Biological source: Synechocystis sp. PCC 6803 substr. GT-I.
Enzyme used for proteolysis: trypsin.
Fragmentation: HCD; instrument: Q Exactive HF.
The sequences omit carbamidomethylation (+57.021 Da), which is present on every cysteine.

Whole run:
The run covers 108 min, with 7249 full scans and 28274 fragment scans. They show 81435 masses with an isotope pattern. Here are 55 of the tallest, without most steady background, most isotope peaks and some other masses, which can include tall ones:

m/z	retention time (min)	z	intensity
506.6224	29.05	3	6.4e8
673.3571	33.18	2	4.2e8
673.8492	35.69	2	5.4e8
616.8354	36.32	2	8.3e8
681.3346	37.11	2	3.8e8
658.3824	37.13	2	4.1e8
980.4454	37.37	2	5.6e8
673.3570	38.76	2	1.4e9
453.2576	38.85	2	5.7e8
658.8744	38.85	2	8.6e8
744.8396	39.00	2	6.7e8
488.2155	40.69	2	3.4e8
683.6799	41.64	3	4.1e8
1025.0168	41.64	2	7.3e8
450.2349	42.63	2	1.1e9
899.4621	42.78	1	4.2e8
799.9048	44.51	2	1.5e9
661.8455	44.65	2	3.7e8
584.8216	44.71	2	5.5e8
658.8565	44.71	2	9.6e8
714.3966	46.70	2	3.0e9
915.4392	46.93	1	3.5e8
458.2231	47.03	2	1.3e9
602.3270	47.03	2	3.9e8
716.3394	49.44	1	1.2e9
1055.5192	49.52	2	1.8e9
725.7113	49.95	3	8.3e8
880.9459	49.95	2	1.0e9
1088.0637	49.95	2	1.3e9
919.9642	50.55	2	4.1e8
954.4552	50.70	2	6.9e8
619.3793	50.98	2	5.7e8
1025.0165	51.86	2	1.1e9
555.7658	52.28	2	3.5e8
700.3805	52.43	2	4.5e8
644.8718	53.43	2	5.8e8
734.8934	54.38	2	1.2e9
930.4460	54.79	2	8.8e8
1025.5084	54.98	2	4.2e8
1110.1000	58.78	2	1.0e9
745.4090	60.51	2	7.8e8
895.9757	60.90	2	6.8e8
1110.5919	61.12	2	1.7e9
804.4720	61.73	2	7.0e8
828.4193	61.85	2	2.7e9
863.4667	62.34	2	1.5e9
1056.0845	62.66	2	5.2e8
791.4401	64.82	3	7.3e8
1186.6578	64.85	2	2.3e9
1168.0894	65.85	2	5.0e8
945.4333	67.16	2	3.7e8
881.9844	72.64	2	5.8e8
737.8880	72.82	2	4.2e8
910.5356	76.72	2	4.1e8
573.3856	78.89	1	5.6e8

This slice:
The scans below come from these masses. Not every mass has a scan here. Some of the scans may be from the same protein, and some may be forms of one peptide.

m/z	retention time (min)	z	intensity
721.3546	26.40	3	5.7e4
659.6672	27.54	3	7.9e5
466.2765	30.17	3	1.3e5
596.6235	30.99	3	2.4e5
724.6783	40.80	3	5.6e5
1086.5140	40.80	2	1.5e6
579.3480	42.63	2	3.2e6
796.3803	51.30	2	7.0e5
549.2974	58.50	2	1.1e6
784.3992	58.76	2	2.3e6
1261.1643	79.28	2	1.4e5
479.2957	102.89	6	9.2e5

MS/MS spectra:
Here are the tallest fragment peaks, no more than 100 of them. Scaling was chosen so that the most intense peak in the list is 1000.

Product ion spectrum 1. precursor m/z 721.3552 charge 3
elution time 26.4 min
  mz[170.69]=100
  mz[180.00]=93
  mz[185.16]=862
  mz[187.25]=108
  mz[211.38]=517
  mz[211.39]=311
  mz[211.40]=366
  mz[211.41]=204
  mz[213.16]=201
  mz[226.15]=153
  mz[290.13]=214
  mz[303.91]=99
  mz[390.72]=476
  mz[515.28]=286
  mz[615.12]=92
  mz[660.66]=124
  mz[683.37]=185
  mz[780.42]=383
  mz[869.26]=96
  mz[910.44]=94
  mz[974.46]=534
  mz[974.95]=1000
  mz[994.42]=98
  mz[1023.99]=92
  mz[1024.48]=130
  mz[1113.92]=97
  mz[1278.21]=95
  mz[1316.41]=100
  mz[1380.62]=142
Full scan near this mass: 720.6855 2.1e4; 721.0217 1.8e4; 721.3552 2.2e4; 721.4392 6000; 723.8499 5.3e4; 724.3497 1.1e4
Proposed peptide: IVEAYERSEN[Deamidated]TSPPAPKPSS isolated at M+2 (prob. 90%)
Protein: PhoH-like protein (slr2047, P73090)
Ion assignments: a2+ 185.16; b2+ 213.16; int. PK 226.15; y3+ 290.13; y8++ 390.72; y5+ 515.28; y7+ 683.37; y8+ 780.42; y18++ 974.46; y18++ 13C 974.95; y19++ 1023.99; y19++ 13C 1024.48; b12+ 1380.62

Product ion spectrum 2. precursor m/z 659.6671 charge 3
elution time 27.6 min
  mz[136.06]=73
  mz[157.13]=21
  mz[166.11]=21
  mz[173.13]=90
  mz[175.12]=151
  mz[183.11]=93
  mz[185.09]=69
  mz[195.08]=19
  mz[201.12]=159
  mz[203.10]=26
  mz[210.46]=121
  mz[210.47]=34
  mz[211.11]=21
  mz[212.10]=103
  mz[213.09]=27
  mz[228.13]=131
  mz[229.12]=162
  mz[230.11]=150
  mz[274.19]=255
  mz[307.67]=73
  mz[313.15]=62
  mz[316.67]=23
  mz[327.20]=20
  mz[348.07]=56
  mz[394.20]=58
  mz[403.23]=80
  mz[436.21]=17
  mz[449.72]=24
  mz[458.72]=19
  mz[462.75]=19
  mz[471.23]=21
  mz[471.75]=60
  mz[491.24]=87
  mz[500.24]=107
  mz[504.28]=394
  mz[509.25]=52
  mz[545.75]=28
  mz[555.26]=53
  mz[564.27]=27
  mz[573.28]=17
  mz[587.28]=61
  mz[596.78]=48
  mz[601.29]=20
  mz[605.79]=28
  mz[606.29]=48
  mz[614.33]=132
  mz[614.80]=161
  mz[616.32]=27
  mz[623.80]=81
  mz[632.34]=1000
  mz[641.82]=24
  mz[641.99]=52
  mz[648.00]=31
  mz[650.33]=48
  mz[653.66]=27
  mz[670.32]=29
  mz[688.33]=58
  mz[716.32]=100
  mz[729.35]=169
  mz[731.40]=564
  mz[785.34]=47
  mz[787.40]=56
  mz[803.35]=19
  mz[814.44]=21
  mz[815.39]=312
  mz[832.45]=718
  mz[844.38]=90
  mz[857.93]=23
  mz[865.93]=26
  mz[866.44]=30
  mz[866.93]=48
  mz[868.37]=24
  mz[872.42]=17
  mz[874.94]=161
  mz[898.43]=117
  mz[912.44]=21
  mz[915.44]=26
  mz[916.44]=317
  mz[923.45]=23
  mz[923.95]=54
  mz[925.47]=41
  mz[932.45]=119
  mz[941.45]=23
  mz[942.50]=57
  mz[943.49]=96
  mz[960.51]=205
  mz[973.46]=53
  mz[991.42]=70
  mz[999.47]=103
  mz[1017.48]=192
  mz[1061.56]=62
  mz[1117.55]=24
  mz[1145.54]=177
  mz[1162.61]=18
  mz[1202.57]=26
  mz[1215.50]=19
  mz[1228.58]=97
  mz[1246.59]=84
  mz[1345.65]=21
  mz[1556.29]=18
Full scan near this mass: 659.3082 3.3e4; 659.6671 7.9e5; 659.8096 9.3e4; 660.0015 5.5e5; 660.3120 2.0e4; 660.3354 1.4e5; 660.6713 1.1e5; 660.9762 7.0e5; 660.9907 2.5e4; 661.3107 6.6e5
Proposed peptide: LDSDREVTTQTVQTEVR (prob. 99%)
Protein: Cation or drug efflux system protein (slr0454, P74693)
Ion assignments: y1+ 175.12; int. TT-H2O 185.09; a2+ 201.12; int. TT 203.10; b2-H2O+ 211.11; int. TQ-H2O 212.10; int. VQ 228.13; b2+ 229.12; int. TQ 230.11; y2+ 274.19; y5-H2O++ 307.67; y5++ 316.67; y3+ 403.23; b8-H2O++ 449.72; b8++ 458.72; y8-H2O++ 471.75; b9-H2O++ 500.24; y4+ 504.28; b9++ 509.25; b10-H2O++ 564.27; b10++ 573.28; b5+ 587.28; y5-H2O+ 614.33; b11-H2O++ 614.80; b11++ 623.80; y5+ 632.34; p-H2O+++ 653.66; a6+ 688.33; b6+ 716.32; y6+ 731.40; a7+ 787.40; y7-H2O+ 814.44; b7+ 815.39; y7+ 832.45; y15-H2O++ 865.93; y15-NH3++ 866.44; y15-NH3++ 13C 866.93; y15++ 874.94; b8-H2O+ 898.43; b8+ 916.44; y16-H2O++ 923.45; y16-NH3++ 923.95; y16++ 932.45; y8-H2O+ 942.50; y8-NH3+ 943.49; y8+ 960.51; b9-H2O+ 999.47; b9+ 1017.48; y9+ 1061.56; a10+ 1117.55; b10+ 1145.54; y10+ 1162.61; b11-H2O+ 1228.58; b11+ 1246.59; b12+ 1345.65

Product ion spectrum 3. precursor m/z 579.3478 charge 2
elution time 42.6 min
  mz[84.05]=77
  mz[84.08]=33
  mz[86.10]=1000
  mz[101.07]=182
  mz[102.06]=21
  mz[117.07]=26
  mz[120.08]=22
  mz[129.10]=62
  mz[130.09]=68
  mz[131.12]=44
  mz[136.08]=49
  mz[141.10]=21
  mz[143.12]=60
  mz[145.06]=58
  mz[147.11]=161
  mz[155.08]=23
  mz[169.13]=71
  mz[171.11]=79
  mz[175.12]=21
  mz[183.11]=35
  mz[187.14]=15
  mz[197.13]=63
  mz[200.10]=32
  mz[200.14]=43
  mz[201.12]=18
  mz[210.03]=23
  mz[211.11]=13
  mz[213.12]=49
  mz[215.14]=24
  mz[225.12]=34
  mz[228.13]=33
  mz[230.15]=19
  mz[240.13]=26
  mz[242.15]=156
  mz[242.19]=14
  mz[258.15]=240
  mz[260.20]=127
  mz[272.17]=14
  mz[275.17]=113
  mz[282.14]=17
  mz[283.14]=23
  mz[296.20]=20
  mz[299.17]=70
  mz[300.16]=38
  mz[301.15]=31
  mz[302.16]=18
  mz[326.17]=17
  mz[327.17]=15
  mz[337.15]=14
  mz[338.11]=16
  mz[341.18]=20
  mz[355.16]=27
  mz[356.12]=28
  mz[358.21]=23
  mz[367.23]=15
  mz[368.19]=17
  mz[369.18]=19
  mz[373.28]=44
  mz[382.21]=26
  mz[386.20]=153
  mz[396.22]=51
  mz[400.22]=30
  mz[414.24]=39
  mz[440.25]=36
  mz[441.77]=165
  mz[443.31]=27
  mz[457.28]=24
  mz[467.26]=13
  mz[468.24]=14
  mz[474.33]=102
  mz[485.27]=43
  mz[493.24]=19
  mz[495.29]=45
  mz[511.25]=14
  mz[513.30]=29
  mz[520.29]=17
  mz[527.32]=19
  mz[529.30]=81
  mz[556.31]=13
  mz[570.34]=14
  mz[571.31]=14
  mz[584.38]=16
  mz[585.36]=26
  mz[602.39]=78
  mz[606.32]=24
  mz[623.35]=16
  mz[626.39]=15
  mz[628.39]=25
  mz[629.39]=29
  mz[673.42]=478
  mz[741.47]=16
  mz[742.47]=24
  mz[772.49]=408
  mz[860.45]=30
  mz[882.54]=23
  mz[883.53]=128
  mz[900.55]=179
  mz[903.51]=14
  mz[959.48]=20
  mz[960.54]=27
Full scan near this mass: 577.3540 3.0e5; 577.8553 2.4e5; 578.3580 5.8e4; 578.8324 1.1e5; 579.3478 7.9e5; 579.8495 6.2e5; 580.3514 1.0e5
Proposed peptide: SGLQVAQTILK (prob. 99%)
Protein: PhoH-like protein (slr2047, P73090)
Ion assignments: immonium Q-NH3 84.05; immonium K-NH3 84.08; immonium L/I 86.10; immonium Q 101.07; a2+ 117.07; y1-H2O+ 129.10; y1-NH3+ 130.09; int. GL-CO 143.12; b2+ 145.06; y1+ 147.11; int. GL 171.11; int. TI-CO 187.14; int. TI-H2O 197.13; int. AQ 200.10; int. QV-CO 200.14; int. TI 215.14; int. QV 228.13; a3+ 230.15; b3-H2O+ 240.13; int. LQ 242.15; y2-H2O+ 242.19; b3+ 258.15; y2+ 260.20; int. AQT-H2O 283.14; int. GLQ 299.17; int. AQT 301.15; a4+ 358.21; b4-H2O+ 368.19; b4-NH3+ 369.18; y3+ 373.28; b4+ 386.20; int. VAQT 400.22; int. AQTI 414.24; y8-H2O++ 441.77; a5+ 457.28; b5-H2O+ 467.26; b5-NH3+ 468.24; y4+ 474.33; b5+ 485.27; y10-NH3++ 527.32; b6+ 556.31; p-H2O++ 570.34; y5-H2O+ 584.38; y5-NH3+ 585.36; y5+ 602.39; y6+ 673.42; y7+ 772.49; y8-H2O+ 882.54; y8-NH3+ 883.53; y8+ 900.55

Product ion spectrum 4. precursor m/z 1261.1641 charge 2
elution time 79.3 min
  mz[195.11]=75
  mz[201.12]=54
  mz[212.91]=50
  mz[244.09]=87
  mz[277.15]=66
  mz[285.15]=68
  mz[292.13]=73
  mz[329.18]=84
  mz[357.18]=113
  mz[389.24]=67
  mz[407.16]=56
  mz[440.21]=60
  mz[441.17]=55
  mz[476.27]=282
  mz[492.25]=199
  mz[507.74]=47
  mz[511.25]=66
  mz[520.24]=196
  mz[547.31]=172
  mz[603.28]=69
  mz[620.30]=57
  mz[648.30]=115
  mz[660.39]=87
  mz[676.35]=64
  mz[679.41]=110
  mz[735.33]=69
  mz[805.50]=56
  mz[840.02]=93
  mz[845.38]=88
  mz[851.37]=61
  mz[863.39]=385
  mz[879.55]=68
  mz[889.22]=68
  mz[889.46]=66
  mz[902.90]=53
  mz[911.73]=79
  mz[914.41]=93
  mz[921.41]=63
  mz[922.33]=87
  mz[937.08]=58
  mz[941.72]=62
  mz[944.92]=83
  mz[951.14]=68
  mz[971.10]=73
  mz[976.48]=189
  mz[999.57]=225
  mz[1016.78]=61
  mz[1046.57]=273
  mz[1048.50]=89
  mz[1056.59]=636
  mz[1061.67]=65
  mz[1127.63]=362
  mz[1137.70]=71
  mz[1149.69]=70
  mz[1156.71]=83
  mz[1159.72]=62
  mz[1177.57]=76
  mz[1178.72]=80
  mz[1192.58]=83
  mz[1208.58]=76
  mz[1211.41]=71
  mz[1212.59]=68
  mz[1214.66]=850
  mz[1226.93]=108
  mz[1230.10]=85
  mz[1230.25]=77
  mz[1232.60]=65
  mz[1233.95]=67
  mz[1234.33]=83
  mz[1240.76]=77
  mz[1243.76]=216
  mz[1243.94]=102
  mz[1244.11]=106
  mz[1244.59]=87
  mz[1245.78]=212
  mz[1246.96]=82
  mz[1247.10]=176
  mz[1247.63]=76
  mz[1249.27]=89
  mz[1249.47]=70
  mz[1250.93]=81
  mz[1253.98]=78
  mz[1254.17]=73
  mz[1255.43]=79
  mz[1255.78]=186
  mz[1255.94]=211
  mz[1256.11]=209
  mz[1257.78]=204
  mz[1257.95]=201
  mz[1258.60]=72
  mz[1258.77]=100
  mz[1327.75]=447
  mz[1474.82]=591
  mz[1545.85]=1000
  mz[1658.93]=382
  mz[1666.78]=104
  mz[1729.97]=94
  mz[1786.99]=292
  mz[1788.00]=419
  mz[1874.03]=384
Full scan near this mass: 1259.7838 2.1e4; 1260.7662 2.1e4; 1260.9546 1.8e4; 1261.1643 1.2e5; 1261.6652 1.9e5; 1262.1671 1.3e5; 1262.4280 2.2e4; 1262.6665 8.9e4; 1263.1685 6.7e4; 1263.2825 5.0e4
Proposed peptide: AGDLYQSGAIAFLSAGPELLASLEK (prob. 99%)
Protein: SrrA (srrA, P73325)
Ion assignments: int. LS 201.12; b3+ 244.09; int. LY 277.15; int. YQ 292.13; a4+ 329.18; b4+ 357.18; y3+ 389.24; y4+ 476.27; a5+ 492.25; b5+ 520.24; y5+ 547.31; a6+ 620.30; b6+ 648.30; y6+ 660.39; b7+ 735.33; b9-H2O+ 845.38; b9+ 863.39; b10+ 976.48; y9+ 999.57; y10+ 1056.59; y11+ 1127.63; y12+ 1214.66; y13+ 1327.75; y14+ 1474.82; y15+ 1545.85; y16+ 1658.93; y17+ 1729.97; y18+ 1786.99; y18+ 13C 1788.00; y19+ 1874.03

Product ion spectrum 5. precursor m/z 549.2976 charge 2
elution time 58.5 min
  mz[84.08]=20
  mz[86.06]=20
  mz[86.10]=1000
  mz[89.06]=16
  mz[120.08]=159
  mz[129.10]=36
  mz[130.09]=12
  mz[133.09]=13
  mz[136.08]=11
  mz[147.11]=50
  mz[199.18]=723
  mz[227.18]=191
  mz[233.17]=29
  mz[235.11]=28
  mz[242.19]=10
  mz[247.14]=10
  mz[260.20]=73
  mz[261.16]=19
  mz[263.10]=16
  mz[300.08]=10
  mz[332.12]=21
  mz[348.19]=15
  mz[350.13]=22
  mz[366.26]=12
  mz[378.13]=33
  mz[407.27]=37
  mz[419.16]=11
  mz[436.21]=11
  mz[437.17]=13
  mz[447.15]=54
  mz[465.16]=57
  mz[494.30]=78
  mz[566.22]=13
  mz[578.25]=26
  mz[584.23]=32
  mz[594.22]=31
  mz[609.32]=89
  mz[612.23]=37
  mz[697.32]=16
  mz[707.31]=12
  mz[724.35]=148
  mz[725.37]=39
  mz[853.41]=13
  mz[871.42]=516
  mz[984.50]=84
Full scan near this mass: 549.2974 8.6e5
Proposed peptide: LLFDDSFLK (prob. 99%)
Protein: site-specific DNA-methyltransferase (adenine-specific) (slr6050, Q6YRV4)
Ion assignments: immonium K-NH3 84.08; immonium L/I 86.10; immonium F 120.08; y1-H2O+ 129.10; y1-NH3+ 130.09; y1+ 147.11; a2+ 199.18; b2+ 227.18; int. LF-CO 233.17; int. SF 235.11; y2-H2O+ 242.19; y2+ 260.20; int. LF 261.16; int. FD 263.10; int. DSF-H2O 332.12; int. SFL 348.19; int. DSF 350.13; int. FDD 378.13; y3+ 407.27; y7++ 436.21; int. FDDS 465.16; y4+ 494.30; y5+ 609.32; y6+ 724.35; y7-H2O+ 853.41; y7+ 871.42; y8+ 984.50

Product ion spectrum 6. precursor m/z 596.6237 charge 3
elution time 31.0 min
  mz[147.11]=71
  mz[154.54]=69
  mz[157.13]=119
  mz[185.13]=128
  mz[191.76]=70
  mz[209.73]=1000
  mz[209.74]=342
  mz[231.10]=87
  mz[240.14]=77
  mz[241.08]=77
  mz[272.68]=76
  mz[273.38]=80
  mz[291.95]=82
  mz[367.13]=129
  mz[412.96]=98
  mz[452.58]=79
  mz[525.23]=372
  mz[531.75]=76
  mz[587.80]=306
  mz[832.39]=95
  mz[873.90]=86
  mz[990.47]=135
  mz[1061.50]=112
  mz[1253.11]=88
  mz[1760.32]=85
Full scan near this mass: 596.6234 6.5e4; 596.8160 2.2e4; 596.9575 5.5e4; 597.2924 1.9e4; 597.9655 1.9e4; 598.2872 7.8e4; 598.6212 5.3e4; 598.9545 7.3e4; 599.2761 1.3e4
Proposed peptide: EEGNLALASAYEHQQK (prob. 90%)
Protein: ABC transporter (slr0864, P73758)
Ion assignments: y1+ 147.11; a2+ 231.10; b2-H2O+ 241.08; b5-H2O+ 525.23; y10++ 587.80; y6+ 832.39; y8+ 990.47; y9+ 1061.50

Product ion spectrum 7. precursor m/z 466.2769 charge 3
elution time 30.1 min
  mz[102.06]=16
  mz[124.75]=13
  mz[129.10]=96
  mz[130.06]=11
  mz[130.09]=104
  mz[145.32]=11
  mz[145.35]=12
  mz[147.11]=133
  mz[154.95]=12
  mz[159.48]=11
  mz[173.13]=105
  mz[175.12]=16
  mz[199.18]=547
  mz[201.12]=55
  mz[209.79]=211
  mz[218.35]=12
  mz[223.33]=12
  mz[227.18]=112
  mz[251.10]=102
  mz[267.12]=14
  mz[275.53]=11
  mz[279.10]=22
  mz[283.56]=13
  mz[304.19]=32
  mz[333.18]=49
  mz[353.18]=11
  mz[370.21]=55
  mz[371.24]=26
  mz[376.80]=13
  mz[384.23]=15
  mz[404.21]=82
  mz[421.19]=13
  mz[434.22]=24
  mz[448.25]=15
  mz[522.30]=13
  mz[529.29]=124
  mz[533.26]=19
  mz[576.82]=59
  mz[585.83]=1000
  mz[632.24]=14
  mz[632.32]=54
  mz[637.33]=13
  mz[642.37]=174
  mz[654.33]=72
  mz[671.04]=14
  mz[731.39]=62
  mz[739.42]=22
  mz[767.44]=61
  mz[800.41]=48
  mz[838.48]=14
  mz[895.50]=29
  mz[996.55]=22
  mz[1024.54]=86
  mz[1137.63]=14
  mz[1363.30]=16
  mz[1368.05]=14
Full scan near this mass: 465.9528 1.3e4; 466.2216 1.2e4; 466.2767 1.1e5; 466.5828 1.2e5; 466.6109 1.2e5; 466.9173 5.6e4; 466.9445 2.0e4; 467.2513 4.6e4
Proposed peptide: LILTRPAVEAGEK (prob. 99%)
Protein: PhoH-like protein (slr2047, P73090)
Ion assignments: immonium E 102.06; y1-H2O+ 129.10; y1-NH3+ 130.09; y1+ 147.11; a2+ 199.18; b2+ 227.18; y3+ 333.18; int. LTR 371.24; y4+ 404.21; y10++ 529.29; y5+ 533.26; y11-H2O++ 576.82; y11++ 585.83; y6+ 632.32; y12++ 642.37; y8+ 800.41

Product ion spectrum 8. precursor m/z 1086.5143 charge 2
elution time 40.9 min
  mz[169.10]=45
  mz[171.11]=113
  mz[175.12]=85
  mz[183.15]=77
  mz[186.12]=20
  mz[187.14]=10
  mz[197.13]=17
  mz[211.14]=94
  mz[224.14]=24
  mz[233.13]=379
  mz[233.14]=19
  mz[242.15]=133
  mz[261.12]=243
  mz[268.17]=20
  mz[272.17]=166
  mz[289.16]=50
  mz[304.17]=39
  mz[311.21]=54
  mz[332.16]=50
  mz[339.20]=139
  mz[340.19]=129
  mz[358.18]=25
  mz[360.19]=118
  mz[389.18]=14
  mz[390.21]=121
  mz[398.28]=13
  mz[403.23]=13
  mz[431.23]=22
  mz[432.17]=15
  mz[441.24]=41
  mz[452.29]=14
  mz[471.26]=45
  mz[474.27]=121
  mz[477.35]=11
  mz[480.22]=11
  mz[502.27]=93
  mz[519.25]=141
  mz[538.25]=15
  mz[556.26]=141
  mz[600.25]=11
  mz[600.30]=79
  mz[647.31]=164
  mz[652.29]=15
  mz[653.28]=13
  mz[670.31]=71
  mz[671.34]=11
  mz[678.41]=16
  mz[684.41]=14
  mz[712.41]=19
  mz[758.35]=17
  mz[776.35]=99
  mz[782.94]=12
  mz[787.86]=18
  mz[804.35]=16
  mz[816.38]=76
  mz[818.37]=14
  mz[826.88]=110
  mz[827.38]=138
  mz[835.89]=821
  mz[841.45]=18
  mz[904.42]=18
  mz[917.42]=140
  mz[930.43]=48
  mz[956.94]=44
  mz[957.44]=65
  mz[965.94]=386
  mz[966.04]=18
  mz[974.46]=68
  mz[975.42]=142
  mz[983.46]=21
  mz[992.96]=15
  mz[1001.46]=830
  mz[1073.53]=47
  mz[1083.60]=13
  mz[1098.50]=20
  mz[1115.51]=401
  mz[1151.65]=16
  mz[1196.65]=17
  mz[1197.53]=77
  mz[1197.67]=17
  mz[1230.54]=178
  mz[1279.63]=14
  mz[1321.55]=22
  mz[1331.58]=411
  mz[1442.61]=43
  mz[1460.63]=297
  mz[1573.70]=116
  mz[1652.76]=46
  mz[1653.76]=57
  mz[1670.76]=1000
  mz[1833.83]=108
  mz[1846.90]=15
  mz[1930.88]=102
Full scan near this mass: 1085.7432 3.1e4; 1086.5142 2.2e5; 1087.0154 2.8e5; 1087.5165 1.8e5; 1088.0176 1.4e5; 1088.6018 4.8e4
Proposed peptide: GLAPYPLETDNPQEQETNR (prob. 99%)
Protein: Slr1302 protein (slr1302, P72840)
Ion assignments: int. AP 169.10; b2+ 171.11; y1+ 175.12; int. PL-CO 183.15; int. PL 211.14; b3-H2O+ 224.14; int. PY-CO 233.13; b3+ 242.15; int. PY 261.12; y2+ 289.16; a4+ 311.21; int. APY 332.16; b4+ 339.20; int. PLE 340.19; int. PYP 358.18; y3+ 390.21; int. PLET 441.24; int. PYPL 471.26; a5+ 474.27; b5+ 502.27; y4+ 519.25; int. PLETD 556.26; int. PYPLE 600.30; y5+ 647.31; int. PLETDN 670.31; a7+ 684.41; b7+ 712.41; y6-H2O+ 758.35; y6+ 776.35; y14-H2O++ 826.88; y14-NH3++ 827.38; y14++ 835.89; b8+ 841.45; y7+ 904.42; y15++ 917.42; y16-H2O++ 956.94; y16-H2O++ 13C 957.44; y16++ 965.94; y8-H2O+ 983.46; y17-NH3++ 992.96; y8+ 1001.46; y9+ 1115.51; y10+ 1230.54; y11+ 1331.58; y12-H2O+ 1442.61; y12+ 1460.63; y13+ 1573.70; y14-H2O+ 1652.76; y14-H2O+ 13C 1653.76; y14+ 1670.76; y15+ 1833.83; y16+ 1930.88

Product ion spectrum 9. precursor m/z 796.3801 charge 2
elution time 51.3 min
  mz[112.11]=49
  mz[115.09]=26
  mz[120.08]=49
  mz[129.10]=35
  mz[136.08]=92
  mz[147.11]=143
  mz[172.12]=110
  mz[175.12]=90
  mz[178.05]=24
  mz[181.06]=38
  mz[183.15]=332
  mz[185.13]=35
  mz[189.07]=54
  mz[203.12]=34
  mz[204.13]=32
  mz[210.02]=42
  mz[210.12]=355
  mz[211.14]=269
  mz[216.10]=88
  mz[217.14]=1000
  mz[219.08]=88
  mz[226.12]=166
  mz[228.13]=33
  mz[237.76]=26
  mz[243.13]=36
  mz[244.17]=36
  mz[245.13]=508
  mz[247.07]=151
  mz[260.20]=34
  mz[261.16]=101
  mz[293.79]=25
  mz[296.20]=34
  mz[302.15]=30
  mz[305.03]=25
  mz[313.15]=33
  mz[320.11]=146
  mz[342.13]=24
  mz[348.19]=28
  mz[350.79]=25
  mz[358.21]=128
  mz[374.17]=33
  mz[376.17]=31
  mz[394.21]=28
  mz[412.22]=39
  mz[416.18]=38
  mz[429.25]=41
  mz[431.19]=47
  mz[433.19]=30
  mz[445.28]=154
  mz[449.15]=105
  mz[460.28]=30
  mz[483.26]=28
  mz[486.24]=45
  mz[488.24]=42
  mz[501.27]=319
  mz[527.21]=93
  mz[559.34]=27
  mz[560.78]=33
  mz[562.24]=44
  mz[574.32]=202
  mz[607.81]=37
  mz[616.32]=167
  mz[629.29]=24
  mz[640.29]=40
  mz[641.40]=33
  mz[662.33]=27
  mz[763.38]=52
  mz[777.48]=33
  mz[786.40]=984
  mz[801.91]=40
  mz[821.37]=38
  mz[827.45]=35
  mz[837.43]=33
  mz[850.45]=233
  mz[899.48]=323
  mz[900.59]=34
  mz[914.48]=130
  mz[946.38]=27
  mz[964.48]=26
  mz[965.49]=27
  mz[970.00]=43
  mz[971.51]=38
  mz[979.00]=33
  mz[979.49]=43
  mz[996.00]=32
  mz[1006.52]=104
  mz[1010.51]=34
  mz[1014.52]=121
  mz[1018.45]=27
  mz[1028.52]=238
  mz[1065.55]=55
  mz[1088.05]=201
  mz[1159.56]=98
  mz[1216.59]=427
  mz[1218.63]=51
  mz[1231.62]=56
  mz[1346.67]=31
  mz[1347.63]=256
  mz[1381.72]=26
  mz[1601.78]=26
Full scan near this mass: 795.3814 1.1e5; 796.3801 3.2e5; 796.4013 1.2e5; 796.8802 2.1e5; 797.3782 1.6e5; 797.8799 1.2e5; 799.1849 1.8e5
Proposed peptide: MIMGMELPDEGQIK (prob. 99%)
Protein: ABC transporter (slr0864, P73758)
Ion assignments: y1-H2O+ 129.10; y1+ 147.11; int. LP-CO 183.15; int. MG 189.07; int. LP 211.14; a2+ 217.14; int. EL 243.13; b2+ 245.13; y2+ 260.20; int. IMG 302.15; int. MGM 320.11; int. PDE 342.13; int. MEL 374.17; b3+ 376.17; int. GMEL 431.19; b4+ 433.19; y4+ 445.28; int. MGME 449.15; int. PDEGQ 527.21; y5+ 574.32; int. PDEGQI 640.29; y7+ 786.40; y8+ 899.48; y9-H2O+ 1010.51; y9+ 1028.52; y10+ 1159.56; y11+ 1216.59; y12+ 1347.63

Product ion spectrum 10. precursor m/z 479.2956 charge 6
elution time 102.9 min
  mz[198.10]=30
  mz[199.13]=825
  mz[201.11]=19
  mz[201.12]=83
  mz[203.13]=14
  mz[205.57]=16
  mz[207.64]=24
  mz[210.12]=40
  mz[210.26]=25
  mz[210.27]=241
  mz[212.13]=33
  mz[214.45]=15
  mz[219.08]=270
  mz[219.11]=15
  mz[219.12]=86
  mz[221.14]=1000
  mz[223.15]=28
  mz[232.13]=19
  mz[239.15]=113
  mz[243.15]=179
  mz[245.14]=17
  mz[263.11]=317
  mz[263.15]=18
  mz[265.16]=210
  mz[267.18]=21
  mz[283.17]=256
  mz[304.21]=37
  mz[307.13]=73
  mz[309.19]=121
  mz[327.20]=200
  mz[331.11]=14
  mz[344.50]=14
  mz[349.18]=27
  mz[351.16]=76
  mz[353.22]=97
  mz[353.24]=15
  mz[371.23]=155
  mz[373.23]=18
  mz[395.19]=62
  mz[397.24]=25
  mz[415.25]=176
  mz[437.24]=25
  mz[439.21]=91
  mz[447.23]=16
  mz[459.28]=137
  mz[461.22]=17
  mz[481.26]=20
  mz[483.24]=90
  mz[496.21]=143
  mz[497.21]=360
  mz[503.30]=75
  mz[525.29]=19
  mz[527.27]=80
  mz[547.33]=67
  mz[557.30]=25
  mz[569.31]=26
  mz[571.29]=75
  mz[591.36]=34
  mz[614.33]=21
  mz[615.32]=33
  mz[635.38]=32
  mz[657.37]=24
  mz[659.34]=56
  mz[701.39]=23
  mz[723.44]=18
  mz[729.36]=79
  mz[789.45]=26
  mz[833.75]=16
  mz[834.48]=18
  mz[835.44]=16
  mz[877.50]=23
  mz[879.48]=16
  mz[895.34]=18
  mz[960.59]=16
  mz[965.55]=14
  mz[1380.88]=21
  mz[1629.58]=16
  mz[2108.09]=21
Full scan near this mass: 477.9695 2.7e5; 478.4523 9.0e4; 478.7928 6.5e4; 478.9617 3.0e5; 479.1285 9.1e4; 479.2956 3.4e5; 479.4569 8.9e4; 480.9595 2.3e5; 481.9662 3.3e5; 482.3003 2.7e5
Proposed peptide: unassigned

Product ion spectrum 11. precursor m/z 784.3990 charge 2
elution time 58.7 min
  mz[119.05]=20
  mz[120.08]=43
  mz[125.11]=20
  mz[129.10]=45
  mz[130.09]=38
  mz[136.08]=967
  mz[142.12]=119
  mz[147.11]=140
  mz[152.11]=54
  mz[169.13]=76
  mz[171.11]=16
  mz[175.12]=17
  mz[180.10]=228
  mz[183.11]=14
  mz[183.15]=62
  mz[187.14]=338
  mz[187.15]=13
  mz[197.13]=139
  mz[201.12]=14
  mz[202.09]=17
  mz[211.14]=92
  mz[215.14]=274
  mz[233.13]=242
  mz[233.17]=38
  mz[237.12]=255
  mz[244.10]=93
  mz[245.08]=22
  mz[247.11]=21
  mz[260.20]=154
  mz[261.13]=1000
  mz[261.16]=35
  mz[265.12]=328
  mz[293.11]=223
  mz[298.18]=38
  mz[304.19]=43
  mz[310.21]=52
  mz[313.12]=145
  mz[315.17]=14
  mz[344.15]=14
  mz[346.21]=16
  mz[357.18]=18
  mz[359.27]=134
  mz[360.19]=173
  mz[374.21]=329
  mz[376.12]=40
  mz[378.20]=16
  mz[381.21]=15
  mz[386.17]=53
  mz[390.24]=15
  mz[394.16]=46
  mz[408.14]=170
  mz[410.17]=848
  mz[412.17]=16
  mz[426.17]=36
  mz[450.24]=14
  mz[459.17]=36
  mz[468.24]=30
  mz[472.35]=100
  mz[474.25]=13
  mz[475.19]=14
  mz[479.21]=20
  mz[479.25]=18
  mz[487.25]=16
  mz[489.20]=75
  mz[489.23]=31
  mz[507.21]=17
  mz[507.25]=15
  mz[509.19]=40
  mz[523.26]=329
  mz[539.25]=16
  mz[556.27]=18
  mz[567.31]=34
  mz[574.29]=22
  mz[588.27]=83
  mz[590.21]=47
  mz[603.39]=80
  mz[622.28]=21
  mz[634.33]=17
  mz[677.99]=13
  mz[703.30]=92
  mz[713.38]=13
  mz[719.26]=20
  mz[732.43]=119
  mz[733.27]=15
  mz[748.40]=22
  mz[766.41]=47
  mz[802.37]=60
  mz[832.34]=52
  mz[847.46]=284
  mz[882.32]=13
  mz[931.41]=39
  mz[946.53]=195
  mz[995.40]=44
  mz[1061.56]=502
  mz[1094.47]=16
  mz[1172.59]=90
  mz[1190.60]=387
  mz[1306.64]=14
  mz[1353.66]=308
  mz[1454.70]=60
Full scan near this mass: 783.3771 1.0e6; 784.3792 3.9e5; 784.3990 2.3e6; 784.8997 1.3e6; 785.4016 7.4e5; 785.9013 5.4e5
Proposed peptide: LTYEDVDEMLVLK (prob. 99%)
Protein: Uncharacterized ribonuclease sll1290 (sll1290, P73177)
Ion assignments: y1-H2O+ 129.10; y1-NH3+ 130.09; immonium Y 136.08; y1+ 147.11; a2+ 187.14; b2-H2O+ 197.13; b2+ 215.14; int. TY-CO 237.12; int. ED 245.08; int. TY-H2O 247.11; y2+ 260.20; int. TY 265.12; int. YE 293.11; int. EDV 344.15; y3+ 359.27; b3-H2O+ 360.19; int. DEM 376.12; b3+ 378.20; int. TYE 394.16; int. YED 408.14; int. EDVD 459.17; y4+ 472.35; int. VDEM 475.19; a4+ 479.25; int. DEML 489.20; b4-H2O+ 489.23; int. YEDV 507.21; b4+ 507.25; int. TYED 509.19; y5+ 603.39; b5+ 622.28; y6+ 732.43; y7+ 847.46; y8+ 946.53; y9+ 1061.56; y10-H2O+ 1172.59; y10+ 1190.60; y11+ 1353.66; y12+ 1454.70

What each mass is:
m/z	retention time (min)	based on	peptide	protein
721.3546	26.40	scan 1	IVEAYERSEN[Deamidated]TSPPAPKPSS isolated at M+2	slr2047
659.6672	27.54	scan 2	LDSDREVTTQTVQTEVR	Cation or drug efflux system protein (P74693)
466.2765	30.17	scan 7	LILTRPAVEAGEK	slr2047
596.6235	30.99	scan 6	EEGNLALASAYEHQQK	ABC transporter (P73758)
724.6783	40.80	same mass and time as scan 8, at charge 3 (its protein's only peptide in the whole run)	GLAPYPLETDNPQEQETNR	Slr1302 protein (P72840) (rests on one peptide)
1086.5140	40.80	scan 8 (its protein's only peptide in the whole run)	GLAPYPLETDNPQEQETNR	Slr1302 protein (P72840) (rests on one peptide)
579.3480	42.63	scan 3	SGLQVAQTILK	slr2047
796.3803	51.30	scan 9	MIMGMELPDEGQIK	ABC transporter (P73758)
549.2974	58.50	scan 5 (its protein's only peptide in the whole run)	LLFDDSFLK	site-specific DNA-methyltransferase (adenine-specific) (Q6YRV4) (rests on one peptide)
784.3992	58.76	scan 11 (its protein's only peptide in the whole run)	LTYEDVDEMLVLK	sll1290 (rests on one peptide)
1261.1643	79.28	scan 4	AGDLYQSGAIAFLSAGPELLASLEK	srrA
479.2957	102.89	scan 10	unlabelled	-

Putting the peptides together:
- Scans 1, 3 and 7: 3 peptides of PhoH-like protein (slr2047, P73090). These scans cover residues 161-173, 275-285 and 309-328 of its 328 residues.
- Scans 6 and 9: 2 peptides of ABC transporter (slr0864, P73758). These scans cover residues 250-265 and 369-382 of its 574 residues.